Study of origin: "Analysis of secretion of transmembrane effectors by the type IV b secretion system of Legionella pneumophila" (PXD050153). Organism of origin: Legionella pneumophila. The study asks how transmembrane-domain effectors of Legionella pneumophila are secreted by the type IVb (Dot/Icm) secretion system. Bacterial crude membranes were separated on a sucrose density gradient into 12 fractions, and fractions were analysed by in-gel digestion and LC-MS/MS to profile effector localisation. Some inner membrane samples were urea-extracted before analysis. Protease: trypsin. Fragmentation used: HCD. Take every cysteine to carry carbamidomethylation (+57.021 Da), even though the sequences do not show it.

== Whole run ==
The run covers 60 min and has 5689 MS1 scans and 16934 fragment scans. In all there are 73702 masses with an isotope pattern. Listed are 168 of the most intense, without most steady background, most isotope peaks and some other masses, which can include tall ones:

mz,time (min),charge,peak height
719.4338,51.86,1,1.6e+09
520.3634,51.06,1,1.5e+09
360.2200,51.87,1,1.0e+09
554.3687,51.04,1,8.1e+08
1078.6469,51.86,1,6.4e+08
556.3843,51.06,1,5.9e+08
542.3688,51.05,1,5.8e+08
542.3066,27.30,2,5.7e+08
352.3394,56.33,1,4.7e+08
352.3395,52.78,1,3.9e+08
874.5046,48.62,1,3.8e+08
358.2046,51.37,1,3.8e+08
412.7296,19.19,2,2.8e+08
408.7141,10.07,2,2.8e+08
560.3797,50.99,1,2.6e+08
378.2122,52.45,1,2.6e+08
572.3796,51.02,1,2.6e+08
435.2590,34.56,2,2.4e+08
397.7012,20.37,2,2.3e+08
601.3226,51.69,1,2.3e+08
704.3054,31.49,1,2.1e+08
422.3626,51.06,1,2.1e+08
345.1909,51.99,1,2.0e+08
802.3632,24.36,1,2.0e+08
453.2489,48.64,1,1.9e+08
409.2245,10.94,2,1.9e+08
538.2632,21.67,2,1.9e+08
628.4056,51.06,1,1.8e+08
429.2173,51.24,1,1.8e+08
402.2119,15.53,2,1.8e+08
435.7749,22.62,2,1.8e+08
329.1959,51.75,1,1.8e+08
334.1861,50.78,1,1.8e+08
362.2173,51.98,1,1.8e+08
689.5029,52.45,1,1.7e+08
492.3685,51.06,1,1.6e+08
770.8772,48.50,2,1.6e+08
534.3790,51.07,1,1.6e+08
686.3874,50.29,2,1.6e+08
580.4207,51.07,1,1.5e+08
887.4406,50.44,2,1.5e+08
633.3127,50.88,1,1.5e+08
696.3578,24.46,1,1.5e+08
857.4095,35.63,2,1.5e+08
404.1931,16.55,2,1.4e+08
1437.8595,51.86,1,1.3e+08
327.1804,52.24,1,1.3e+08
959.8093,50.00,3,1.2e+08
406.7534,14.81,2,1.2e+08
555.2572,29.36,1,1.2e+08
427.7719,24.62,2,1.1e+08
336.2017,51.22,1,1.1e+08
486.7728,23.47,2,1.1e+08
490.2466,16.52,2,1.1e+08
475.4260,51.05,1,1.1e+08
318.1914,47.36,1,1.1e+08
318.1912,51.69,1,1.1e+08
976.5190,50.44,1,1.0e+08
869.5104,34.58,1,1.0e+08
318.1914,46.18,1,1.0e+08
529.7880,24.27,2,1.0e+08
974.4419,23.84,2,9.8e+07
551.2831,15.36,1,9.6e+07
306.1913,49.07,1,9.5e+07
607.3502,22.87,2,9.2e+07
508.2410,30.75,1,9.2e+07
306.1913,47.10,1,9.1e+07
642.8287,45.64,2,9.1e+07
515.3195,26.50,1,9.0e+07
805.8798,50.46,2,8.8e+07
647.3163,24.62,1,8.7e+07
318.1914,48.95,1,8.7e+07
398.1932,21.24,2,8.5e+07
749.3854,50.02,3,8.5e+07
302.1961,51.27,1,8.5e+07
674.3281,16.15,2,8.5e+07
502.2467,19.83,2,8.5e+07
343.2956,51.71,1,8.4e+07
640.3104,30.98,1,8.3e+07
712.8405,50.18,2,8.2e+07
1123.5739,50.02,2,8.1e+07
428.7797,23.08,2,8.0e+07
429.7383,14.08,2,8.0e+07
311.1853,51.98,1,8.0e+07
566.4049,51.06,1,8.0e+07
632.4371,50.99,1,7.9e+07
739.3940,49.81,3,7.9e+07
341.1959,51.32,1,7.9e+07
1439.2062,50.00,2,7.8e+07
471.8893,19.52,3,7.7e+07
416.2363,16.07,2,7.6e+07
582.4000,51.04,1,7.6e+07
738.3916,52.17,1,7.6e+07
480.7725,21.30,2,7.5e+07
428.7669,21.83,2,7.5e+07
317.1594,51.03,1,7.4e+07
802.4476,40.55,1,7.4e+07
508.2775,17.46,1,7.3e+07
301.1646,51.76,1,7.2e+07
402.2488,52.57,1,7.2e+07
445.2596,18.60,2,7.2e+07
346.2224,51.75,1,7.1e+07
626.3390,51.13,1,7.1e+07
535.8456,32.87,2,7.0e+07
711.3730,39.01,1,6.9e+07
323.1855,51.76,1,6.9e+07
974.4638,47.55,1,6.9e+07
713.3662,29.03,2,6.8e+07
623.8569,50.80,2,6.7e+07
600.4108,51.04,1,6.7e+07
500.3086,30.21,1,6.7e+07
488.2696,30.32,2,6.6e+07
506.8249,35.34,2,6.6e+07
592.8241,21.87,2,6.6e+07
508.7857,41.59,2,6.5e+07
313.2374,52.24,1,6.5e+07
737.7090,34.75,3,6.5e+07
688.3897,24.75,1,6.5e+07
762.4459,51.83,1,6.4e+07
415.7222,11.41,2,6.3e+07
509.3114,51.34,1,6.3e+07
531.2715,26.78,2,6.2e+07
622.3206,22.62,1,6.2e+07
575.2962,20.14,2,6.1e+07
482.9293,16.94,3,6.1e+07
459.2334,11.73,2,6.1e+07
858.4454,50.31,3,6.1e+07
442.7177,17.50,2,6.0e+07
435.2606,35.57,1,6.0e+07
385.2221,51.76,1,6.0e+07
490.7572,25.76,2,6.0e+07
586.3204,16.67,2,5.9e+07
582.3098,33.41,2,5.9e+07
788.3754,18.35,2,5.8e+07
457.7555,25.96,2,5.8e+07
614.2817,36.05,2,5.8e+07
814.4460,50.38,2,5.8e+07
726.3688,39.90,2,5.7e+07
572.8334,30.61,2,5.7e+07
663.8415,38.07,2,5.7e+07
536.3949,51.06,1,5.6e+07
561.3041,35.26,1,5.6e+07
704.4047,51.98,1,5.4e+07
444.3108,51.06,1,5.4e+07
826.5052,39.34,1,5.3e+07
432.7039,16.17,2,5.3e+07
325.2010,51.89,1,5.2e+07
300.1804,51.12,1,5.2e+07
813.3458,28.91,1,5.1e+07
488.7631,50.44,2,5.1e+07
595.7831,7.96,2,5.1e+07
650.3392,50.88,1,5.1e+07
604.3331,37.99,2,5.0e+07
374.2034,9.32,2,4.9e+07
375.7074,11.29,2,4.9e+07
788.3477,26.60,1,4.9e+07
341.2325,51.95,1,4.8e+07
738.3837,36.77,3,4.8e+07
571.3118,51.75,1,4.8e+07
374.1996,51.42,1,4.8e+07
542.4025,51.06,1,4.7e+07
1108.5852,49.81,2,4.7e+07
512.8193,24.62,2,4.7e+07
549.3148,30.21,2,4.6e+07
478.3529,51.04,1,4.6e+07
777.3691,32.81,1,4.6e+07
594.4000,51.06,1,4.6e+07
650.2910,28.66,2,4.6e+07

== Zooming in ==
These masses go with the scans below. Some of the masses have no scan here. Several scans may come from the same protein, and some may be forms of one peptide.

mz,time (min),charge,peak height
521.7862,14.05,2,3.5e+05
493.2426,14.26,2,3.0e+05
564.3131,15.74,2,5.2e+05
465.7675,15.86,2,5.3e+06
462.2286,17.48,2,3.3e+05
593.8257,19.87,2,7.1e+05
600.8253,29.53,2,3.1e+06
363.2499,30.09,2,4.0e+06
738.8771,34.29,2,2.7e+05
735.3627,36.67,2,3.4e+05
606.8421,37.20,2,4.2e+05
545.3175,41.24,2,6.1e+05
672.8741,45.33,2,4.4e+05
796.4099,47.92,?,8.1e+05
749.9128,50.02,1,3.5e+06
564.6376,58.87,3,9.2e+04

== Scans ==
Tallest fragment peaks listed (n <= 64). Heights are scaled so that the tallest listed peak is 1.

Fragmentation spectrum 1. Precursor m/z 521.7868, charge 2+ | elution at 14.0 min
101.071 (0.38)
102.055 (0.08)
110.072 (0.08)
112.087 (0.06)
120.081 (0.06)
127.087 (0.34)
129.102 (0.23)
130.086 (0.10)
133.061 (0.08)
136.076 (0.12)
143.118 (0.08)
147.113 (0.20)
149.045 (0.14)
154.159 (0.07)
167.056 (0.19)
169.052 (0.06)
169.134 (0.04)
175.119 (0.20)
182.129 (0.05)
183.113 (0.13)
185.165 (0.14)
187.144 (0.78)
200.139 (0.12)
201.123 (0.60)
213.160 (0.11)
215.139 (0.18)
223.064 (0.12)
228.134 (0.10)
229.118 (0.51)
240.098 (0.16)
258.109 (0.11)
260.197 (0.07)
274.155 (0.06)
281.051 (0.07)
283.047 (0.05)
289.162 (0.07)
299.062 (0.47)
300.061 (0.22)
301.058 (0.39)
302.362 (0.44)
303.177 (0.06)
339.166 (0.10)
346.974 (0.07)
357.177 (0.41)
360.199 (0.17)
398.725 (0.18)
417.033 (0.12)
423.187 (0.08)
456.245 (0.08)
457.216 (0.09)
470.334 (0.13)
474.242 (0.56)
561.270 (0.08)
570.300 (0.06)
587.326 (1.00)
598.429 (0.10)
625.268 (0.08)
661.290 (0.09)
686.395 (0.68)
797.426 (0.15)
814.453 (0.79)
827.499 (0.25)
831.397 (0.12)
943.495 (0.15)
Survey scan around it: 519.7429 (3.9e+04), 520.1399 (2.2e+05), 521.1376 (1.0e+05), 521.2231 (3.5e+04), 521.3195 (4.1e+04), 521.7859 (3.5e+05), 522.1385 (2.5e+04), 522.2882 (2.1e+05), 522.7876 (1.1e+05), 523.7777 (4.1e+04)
Peptide candidates: {"VEQVLNANR": "99%"}
Peak assignments:
y(5)	587.326
y(7)	814.453
y(6)	686.395
a(2)	201.123
y(4)	474.242
b(2)	229.118
b(3)	357.177
imm Q	101.071
y(1)	175.119
y(3)	360.199
int(EQ-H2O)	240.098
y(7)-NH3	797.426
y(8)	943.495
int(VL-CO)	185.165
int(QV-CO)	200.139
int(VL)	213.160
int(EQ)	258.109
b(3)-H2O	339.166
int(QV)	228.134
y(4)-NH3	457.216
b(4)	456.245
imm E	102.055
y(2)	289.162
y(5)-NH3	570.300
imm R-NH3	112.087

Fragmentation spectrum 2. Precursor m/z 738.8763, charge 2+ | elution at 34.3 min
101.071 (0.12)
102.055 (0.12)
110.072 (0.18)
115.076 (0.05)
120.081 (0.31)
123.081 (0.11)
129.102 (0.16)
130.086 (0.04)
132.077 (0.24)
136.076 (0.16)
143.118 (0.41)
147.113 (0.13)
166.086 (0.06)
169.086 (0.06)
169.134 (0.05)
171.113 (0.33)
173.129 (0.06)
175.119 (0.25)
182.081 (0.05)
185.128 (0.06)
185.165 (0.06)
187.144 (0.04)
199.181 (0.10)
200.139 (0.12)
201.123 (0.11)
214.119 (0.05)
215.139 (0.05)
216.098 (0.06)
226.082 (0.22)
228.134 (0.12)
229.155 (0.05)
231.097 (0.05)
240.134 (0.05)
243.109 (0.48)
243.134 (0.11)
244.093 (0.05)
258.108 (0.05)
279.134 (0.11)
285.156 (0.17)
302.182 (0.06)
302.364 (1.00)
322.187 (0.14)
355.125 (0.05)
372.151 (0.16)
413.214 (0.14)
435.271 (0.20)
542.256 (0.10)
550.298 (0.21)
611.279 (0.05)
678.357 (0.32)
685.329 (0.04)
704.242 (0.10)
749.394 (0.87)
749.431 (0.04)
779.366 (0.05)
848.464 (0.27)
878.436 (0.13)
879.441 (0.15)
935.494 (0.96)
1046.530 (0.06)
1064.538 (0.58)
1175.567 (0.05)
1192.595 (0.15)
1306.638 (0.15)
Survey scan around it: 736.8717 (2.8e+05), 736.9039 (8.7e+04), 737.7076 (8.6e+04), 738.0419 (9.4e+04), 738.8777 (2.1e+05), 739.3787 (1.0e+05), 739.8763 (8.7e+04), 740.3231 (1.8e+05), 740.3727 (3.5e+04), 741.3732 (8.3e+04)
Peptide candidates: {"AVNQESVAQDLFR": "99%"}
Peak assignments:
y(8)	935.494
y(6)	749.394
y(9)	1064.538
int(NQ)	243.109
a(2)	143.118
b(2)	171.113
y(5)	678.357
imm F	120.081
y(7)	848.464
y(1)	175.119
y(4)	550.298
y(3)	435.271
b(3)	285.156
int(NQE)	372.151
y(10)	1192.595
y(11)	1306.638
y(2)	322.187
b(4)	413.214
imm E	102.055
imm Q	101.071
b(5)	542.256
y(9)-H2O	1046.530
int(QD-CO)	216.098
y(10)-NH3	1175.567
b(6)-H2O	611.279
int(VN)	214.119
int(QD)	244.093
int(QE)	258.108

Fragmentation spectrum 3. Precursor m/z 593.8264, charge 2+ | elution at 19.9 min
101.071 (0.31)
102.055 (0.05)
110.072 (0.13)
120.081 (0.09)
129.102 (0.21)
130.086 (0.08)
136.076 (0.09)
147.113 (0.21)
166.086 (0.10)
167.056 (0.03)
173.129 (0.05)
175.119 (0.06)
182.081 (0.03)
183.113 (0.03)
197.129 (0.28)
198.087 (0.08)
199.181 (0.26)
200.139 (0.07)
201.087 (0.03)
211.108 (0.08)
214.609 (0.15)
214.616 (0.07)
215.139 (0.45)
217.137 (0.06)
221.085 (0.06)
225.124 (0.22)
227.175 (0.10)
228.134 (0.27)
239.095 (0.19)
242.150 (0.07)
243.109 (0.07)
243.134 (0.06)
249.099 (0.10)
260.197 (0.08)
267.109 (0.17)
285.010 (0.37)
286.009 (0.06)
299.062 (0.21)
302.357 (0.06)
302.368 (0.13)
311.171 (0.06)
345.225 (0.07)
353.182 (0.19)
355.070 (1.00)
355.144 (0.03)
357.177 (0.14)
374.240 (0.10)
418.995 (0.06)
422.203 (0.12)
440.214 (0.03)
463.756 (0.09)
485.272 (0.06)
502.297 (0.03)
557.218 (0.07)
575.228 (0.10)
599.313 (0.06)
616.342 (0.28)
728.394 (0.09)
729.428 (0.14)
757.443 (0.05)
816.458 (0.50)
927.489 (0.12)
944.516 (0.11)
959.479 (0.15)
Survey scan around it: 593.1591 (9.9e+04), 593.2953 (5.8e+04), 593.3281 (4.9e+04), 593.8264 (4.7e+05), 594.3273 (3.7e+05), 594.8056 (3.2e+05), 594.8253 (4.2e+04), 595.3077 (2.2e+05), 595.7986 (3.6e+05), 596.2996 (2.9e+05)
Peptide candidates: {"ELQSLNQNLK": "99%"}
Peak assignments:
y(7)	816.458
a(2)	215.139
imm Q	101.071
y(5)	616.342
b(2)-H2O	225.124
y(1)-H2O	129.102
y(1)	147.113
b(3)-H2O	353.182
y(6)	729.428
y(8)-NH3	927.489
y(8)	944.516
y(3)	374.240
y(8)-H2O^2	463.756
y(1)-NH3	130.086
y(2)	260.197
y(4)-NH3	485.272
y(5)-NH3	599.313
b(2)	243.134
a(1)	102.055
b(4)-H2O	440.214
y(4)	502.297

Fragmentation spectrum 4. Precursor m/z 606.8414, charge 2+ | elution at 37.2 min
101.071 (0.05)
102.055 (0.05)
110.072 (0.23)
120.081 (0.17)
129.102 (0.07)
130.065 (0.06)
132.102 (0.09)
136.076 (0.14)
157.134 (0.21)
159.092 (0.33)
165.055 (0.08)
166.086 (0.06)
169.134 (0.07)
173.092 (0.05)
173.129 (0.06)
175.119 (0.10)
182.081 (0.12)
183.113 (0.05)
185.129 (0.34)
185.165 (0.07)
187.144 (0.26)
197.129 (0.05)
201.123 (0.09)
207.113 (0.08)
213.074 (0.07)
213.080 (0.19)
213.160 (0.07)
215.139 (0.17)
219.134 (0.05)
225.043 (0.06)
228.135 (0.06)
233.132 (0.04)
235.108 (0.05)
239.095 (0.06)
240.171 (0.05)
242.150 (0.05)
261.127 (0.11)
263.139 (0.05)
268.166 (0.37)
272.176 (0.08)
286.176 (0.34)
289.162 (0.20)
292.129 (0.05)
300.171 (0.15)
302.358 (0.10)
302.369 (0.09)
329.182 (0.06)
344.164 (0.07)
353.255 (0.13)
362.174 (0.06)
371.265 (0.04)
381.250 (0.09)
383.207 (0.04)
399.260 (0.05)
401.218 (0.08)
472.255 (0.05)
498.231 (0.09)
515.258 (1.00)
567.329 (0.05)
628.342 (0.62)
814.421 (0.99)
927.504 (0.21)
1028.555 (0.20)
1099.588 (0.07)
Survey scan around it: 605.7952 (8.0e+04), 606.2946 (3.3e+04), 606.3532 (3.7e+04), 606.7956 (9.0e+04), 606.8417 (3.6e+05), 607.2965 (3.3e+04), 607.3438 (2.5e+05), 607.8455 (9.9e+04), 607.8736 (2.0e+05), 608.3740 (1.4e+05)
Peptide candidates: {"IATLWLPENR": "99%"}
Peak assignments:
y(4)	515.258
y(6)	814.421
y(5)	628.342
b(3)-H2O	268.166
b(3)	286.176
b(2)	185.129
imm W	159.092
int(TL-CO)	187.144
a(2)	157.134
y(7)	927.504
y(8)	1028.555
y(2)	289.162
int(TL)	215.139
int(LW)	300.171
y(1)	175.119
b(4)-H2O	381.250
y(4)-NH3	498.231
int(LW-CO)	272.176
int(TLW)	401.218
y(9)	1099.588
b(5)-H2O	567.329
int(ATLW)	472.255
imm E	102.055
int(TL-H2O)	197.129
b(4)	399.260
int(AT)	173.092
a(4)	371.265
int(TLW-H2O)	383.207

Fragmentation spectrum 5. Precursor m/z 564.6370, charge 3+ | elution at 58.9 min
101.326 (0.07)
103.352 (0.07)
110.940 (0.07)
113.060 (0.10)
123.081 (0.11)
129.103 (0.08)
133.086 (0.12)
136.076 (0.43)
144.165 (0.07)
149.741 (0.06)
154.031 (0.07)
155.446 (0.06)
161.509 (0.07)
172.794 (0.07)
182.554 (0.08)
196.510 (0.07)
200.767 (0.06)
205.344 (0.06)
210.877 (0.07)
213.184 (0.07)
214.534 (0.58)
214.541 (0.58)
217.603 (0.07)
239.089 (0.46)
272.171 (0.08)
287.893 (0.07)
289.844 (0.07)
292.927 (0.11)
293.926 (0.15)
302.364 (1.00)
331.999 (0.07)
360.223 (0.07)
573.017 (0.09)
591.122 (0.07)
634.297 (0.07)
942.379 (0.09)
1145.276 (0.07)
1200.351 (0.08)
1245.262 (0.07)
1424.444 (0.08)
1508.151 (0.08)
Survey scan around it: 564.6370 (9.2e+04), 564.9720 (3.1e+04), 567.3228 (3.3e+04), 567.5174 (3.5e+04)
Peptide candidates: unknown

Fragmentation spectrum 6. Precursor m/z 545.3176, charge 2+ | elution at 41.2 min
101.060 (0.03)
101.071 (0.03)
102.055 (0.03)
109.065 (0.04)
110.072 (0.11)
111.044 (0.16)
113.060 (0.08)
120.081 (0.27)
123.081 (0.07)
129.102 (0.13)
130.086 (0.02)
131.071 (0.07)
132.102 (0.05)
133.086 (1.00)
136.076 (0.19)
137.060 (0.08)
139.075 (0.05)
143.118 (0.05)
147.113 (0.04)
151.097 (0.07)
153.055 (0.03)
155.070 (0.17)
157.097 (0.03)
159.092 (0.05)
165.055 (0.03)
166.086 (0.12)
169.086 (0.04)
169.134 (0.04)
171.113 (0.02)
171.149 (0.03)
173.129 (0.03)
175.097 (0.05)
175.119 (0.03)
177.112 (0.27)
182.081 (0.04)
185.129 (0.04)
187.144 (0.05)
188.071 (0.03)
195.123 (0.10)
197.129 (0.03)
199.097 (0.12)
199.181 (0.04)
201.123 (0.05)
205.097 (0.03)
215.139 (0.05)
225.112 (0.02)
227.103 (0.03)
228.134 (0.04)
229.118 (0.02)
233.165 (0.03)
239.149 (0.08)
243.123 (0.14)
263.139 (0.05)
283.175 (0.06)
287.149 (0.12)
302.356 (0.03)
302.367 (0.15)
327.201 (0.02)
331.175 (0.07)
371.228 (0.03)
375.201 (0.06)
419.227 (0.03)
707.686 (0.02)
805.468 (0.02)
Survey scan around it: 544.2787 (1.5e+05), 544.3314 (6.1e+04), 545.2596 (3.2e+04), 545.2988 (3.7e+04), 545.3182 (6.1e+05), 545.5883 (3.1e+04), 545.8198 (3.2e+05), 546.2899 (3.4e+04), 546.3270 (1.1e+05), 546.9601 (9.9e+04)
Peptide candidates: unassigned

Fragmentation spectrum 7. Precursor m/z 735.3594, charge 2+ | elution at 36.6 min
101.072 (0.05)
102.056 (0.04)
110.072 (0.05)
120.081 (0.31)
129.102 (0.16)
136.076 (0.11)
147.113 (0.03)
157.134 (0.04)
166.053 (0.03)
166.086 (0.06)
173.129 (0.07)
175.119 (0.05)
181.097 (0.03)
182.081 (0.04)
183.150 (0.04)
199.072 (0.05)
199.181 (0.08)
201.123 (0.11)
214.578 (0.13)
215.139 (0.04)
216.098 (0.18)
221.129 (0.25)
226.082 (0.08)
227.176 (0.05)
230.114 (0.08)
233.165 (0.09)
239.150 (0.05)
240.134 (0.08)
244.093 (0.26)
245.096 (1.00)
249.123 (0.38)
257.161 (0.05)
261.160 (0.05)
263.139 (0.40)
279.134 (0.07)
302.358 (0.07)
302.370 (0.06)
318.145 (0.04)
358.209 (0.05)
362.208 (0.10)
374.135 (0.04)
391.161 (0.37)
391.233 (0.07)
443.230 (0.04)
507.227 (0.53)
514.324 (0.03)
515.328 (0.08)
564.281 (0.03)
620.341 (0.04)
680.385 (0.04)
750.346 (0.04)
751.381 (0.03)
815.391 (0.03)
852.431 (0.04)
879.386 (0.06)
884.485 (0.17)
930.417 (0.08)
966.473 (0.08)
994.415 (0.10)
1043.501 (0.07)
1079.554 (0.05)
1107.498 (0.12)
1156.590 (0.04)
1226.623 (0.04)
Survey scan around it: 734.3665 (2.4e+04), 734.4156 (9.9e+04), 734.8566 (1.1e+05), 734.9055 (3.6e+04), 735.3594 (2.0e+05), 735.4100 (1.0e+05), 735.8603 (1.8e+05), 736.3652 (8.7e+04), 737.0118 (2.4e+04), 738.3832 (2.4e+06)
Peptide candidates: {"TFILDEADEM(ox)LR isolated at M+1": "99%"}
Peak assignments:
b(2)	249.123
imm F	120.081
a(2)	221.129
y(9)	1107.498
y(8)	994.415
b(3)	362.208
y(8)-CH4SO	930.417
y(9)-CH4SO	1043.501
y(7)	879.386
y(1)	175.119
imm E	102.056
y(10)-CH4SO	1156.590
y(6)	750.346
y(7)-CH4SO	815.391
y(4)	564.281

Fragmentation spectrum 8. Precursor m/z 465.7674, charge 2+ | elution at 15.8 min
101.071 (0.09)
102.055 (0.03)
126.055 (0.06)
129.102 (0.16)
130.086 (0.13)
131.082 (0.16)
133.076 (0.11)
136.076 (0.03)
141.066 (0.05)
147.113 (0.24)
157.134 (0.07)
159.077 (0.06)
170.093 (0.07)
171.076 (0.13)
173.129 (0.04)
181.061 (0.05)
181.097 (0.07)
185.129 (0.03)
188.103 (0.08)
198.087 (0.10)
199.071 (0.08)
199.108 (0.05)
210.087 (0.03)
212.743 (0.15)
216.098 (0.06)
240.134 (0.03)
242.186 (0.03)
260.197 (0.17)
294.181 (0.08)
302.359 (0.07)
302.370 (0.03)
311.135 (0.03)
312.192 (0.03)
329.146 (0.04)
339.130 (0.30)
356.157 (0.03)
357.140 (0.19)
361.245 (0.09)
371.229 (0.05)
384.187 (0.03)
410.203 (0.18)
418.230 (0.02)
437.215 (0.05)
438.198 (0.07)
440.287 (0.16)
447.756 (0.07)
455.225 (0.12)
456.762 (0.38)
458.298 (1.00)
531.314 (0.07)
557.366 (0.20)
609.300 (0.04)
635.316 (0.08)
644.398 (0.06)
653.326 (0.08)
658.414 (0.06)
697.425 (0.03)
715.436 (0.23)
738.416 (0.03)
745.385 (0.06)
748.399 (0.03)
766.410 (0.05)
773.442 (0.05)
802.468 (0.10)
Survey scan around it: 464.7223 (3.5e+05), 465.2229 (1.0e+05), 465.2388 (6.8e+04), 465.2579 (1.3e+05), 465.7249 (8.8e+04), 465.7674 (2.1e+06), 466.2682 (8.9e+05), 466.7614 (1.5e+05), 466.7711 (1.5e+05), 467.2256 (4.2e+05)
Peptide candidates: {"QSGTVPTLK": "99%"}
Peak assignments:
y(4)	458.298
prec-H2O^2	456.762
y(1)	147.113
y(7)	715.436
y(5)	557.366
b(4)-NH3	357.140
y(2)	260.197
y(1)-H2O	129.102
y(4)-H2O	440.287
y(1)-NH3	130.086
b(5)-H2O	455.225
b(2)-H2O	198.087
y(8)	802.468
a(1)	101.071
y(3)	361.245
b(7)-H2O	653.326
b(2)-NH3	199.071
int(PTL-H2O)	294.181
a(2)	188.103
int(PT-H2O)	181.097
y(6)	658.414
b(2)	216.098
int(PT)	199.108
b(8)-H2O	766.410
b(4)-H2O	356.157
y(7)-H2O	697.425
int(PTL)	312.192
y(2)-H2O	242.186
Likely co-fragmented peptide: ASEIIEAAK (2+, m/z 466.26): b(2) 159.077, y(4) 418.230, y(5) 531.314, y(6) 644.398, y(7) 773.442

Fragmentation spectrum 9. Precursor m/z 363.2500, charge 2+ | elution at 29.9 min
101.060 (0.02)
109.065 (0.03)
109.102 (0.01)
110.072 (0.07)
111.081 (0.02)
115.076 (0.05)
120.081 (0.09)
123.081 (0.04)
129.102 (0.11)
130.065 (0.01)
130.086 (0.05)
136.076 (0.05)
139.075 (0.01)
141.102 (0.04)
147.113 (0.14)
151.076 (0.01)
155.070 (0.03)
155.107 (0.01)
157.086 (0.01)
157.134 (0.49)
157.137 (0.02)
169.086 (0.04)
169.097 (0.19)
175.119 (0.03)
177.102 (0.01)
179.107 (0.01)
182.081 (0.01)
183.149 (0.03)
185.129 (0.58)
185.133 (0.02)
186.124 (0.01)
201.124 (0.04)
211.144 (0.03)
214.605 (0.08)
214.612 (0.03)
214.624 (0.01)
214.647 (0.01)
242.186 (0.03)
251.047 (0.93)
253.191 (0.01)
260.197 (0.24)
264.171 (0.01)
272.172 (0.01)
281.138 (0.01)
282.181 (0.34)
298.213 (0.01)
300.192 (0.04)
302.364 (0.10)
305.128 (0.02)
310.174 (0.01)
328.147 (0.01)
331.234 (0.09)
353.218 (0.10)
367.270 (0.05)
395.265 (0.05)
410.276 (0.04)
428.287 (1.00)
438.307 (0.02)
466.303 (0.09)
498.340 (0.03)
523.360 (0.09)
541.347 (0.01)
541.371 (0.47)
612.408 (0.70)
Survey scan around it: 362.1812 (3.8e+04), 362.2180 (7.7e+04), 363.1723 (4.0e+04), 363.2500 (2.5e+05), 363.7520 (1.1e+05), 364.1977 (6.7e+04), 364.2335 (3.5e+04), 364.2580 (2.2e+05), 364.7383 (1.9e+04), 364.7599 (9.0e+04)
Peptide candidates: {"IAPAILK": "95%"}
Peak assignments:
y(6)	612.408
b(2)	185.129
a(2)	157.134
y(5)	541.371
b(3)	282.181
y(2)	260.197
int(AP)	169.097
y(1)	147.113
y(1)-H2O	129.102
b(4)	353.218
b(5)	466.303
y(1)-NH3	130.086
int(PAIL)	395.265
int(AP-CO)	141.102
y(2)-H2O	242.186
a(5)	438.307
int(AIL)	298.213
b(3)-H2O	264.171

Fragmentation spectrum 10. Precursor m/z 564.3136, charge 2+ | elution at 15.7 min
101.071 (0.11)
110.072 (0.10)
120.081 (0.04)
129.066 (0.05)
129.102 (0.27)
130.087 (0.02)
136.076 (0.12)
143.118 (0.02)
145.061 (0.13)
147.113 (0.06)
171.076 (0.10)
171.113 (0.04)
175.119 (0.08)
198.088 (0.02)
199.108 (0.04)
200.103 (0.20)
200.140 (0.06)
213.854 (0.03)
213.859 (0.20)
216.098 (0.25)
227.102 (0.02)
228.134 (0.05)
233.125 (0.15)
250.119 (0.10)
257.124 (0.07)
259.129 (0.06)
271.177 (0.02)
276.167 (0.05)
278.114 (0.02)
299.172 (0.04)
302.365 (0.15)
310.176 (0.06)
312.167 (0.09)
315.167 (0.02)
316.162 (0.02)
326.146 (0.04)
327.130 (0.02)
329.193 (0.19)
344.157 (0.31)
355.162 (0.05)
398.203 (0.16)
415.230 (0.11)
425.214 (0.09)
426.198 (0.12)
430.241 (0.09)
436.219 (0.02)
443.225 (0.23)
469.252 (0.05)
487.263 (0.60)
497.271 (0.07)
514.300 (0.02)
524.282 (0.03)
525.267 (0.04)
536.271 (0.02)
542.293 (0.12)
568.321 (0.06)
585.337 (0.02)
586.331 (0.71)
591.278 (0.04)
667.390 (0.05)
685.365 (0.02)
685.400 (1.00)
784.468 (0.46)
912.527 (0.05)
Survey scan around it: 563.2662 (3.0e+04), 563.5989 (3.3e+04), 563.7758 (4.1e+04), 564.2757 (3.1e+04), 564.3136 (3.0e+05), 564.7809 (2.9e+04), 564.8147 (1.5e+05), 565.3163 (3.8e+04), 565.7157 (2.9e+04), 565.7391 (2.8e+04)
Peptide candidates: {"SGAQVVVGTPGR": "99%"}
Peak assignments:
y(7)	685.400
y(6)	586.331
y(5)	487.263
y(8)	784.468
b(4)	344.157
b(3)	216.098
b(5)	443.225
int(AQ)	200.103
y(3)	329.193
b(2)	145.061
b(5)-NH3	426.198
b(6)	542.293
a(5)	415.230
imm Q	101.071
y(3)-NH3	312.167
b(5)-H2O	425.214
y(4)	430.241
y(1)	175.119
int(GAQ)	257.124
int(QV-CO)	200.140
y(6)-H2O	568.321
int(GA)	129.066
int(QV)	228.134
y(5)-H2O	469.252
y(7)-H2O	667.390
y(9)	912.527
int(AQV)	299.172
int(TP)	199.108
int(TP-CO)	171.113
b(6)-NH3	525.267
b(4)-H2O	326.146
b(6)-H2O	524.282
b(3)-H2O	198.088
a(4)	316.162
a(6)	514.300
b(4)-NH3	327.130

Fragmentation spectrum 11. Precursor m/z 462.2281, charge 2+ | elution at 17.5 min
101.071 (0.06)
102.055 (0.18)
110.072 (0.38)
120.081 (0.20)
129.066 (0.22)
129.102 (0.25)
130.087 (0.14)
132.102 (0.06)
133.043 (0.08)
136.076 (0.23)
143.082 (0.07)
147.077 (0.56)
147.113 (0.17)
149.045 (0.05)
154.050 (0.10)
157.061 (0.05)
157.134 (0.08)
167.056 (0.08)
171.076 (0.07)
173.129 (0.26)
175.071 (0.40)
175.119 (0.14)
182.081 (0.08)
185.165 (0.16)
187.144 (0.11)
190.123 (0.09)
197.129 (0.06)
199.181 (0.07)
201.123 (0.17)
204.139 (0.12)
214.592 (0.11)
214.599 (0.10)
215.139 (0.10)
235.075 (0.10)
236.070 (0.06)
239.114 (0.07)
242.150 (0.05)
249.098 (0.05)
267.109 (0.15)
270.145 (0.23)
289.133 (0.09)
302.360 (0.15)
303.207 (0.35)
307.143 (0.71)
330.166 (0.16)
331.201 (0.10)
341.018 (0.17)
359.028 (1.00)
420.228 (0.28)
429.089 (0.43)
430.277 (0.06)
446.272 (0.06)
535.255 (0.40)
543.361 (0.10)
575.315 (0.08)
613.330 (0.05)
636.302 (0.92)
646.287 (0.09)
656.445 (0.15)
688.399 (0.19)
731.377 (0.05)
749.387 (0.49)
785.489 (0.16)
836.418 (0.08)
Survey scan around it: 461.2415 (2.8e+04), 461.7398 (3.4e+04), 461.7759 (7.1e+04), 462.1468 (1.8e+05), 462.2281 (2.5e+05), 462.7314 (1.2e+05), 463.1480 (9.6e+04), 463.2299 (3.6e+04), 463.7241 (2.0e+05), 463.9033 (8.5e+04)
Peptide candidates: {"SSLTDICK": "99%"}
Peak assignments:
y(5)	636.302
y(2)	307.143
a(2)	147.077
y(6)	749.387
y(4)	535.255
b(2)	175.071
y(3)	420.228
y(1)-H2O	129.102
b(3)-H2O	270.145
y(1)	147.113
int(LTD)	330.166
y(1)-NH3	130.087
y(2)-H2O	289.133
imm C(cam)	133.043
y(7)	836.418
y(6)-H2O	731.377
b(2)-H2O	157.061

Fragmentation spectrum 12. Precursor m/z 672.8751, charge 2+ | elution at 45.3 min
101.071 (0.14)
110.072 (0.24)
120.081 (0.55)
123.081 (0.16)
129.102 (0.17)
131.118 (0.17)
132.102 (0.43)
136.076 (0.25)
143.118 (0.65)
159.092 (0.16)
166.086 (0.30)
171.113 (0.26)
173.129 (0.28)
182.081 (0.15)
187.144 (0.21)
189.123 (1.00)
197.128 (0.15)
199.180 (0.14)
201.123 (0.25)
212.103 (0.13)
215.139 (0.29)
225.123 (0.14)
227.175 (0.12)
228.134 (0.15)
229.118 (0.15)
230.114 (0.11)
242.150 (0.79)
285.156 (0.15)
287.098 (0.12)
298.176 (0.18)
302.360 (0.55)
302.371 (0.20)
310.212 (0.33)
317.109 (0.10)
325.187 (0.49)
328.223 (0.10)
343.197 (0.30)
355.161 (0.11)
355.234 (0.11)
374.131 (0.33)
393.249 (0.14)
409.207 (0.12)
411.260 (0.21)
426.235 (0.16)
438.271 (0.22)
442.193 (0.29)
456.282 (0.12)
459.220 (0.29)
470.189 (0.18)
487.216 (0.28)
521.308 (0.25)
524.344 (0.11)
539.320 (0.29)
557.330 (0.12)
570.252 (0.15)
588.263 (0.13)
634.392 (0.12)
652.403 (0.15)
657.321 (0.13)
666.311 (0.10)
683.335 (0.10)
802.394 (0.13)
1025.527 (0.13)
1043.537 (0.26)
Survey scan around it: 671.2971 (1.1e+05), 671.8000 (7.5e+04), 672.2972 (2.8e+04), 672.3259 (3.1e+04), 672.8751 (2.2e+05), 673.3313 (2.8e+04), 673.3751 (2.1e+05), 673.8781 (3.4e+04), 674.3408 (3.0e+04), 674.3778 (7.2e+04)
Peptide candidates: unassigned

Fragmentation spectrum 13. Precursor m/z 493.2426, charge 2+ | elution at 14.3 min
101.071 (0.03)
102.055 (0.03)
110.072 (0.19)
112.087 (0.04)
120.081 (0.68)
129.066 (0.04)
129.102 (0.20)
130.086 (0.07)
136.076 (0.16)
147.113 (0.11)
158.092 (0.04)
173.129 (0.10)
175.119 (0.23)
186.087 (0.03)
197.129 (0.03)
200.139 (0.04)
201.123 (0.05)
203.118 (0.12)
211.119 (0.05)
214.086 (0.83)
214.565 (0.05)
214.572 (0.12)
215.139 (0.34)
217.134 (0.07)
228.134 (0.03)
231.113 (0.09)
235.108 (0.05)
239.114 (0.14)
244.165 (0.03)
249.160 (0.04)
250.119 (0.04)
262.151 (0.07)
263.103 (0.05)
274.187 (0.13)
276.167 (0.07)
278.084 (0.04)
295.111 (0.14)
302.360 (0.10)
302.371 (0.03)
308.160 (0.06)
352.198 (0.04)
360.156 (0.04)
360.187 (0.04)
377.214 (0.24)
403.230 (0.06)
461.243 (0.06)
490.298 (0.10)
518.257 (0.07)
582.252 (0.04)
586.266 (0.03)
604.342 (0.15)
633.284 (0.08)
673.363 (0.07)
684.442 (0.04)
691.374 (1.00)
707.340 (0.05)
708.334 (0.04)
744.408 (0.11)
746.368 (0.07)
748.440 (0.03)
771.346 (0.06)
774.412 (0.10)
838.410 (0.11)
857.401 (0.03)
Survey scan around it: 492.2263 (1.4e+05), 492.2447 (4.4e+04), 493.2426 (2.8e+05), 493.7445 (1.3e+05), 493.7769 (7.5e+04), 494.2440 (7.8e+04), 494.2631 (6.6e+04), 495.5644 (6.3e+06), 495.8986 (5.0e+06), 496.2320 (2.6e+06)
Peptide candidates: {"FM(ox)SNITTR": "99%"}
Peak assignments:
y(6)	691.374
imm F	120.081
y(3)	377.214
y(1)	175.119
y(5)	604.342
b(2)	295.111
y(7)	838.410
y(4)	490.298
y(7)-CH4SO	774.412
b(2)-CH4SO	231.113
y(6)-H2O	673.363
y(2)	276.167
prec-CH4SO^2	461.243
y(1)-NH3	158.092
imm R-NH3	112.087
y(3)-NH3	360.187

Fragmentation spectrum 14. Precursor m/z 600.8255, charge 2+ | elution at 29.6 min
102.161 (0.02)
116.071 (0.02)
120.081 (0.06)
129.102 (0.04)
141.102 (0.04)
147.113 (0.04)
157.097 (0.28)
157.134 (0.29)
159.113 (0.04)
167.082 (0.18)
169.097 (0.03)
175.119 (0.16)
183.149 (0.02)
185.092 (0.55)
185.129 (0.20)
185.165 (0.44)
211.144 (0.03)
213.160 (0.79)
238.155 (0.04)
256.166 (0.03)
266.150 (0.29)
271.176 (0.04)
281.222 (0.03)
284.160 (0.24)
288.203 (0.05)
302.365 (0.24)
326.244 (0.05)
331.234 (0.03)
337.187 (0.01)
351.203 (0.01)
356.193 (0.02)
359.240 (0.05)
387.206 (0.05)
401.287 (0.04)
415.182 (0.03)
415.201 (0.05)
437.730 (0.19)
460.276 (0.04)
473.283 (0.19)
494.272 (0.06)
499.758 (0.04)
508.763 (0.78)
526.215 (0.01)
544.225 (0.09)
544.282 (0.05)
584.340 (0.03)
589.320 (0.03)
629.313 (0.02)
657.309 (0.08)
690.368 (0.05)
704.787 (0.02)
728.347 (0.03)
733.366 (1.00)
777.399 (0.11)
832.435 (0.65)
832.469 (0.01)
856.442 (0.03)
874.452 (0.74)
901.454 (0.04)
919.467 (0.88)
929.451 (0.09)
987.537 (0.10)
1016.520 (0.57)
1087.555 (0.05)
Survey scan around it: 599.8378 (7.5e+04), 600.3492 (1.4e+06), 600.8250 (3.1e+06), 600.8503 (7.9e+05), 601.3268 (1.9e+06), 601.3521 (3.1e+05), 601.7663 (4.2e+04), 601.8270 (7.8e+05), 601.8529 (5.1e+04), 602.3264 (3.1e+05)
Peptide candidates: {"IAPSVMENALR": "99%"}
Peak assignments:
y(6)	733.366
y(8)	919.467
y(9)^2	508.763
y(7)	832.435
y(9)	1016.520
int(PS)	185.092
a(2)	157.134
int(PSV-H2O)	266.150
int(PS-CO)	157.097
int(PSV)	284.160
b(2)	185.129
y(4)	473.283
int(PS-H2O)	167.082
y(1)	175.119
int(PSVM)	415.201
y(10)^2	544.282
y(10)	1087.555
y(2)	288.203
y(3)	359.240
int(AP-CO)	141.102
y(8)-H2O	901.454
y(9)-H2O^2	499.758
y(2)-NH3	271.176
int(AP)	169.097
b(4)-H2O	351.203
Likely co-fragmented peptide: LVIPSTEEIAK (2+, m/z 600.35): y(1) 147.113, b(2) 213.160, b(3) 326.244, y(3) 331.234, y(4) 460.276, y(5) 589.320, y(6) 690.368, y(7) 777.399, y(8) 874.452, y(9) 987.537

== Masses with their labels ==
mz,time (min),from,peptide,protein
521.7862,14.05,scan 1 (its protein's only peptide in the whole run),VEQVLNANR,Lpg1453 family Dot/Icm T4SS effector (A0AAN5PF09) (rests on one peptide)
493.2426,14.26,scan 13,FM(ox)SNITTR,deaD
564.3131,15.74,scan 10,SGAQVVVGTPGR,deaD
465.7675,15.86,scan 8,QSGTVPTLK,Lysosomal dipeptide transporter MFSD1 (A0A2S6F3D6)
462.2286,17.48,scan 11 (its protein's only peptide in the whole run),SSLTDICK,Spore coat protein (A0A2S6F1L8) (rests on one peptide)
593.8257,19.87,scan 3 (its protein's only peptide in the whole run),ELQSLNQNLK,Spore maturation protein A (A0A2S8CDI6) (rests on one peptide)
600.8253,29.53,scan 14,IAPSVMENALR,Lysosomal dipeptide transporter MFSD1 (A0A2S6F3D6)
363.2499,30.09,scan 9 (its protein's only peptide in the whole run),IAPAILK,Cation efflux system HelB (A0A129CXB3) (rests on one peptide)
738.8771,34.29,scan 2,AVNQESVAQDLFR,deaD
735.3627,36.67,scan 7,TFILDEADEM(ox)LR isolated at M+1,deaD
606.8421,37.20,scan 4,IATLWLPENR,Lysosomal dipeptide transporter MFSD1 (A0A2S6F3D6)
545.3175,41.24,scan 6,no label,-
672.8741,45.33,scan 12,no label,-
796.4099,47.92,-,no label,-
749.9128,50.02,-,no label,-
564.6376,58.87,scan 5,no label,-

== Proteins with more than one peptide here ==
- Scans 2, 7, 10 and 13: 4 peptides of ATP-dependent RNA helicase DeaD (deaD, A0AAP3HFJ9). These scans cover residues 124-135, 152-163, 387-394 and 504-516 of its 589 residues.
- Scans 4, 8 and 14: 3 peptides of Lysosomal dipeptide transporter MFSD1 (C3928_03930, A0A2S6F3D6). These scans cover residues 32-42, 127-136 and 199-207 of its 430 residues.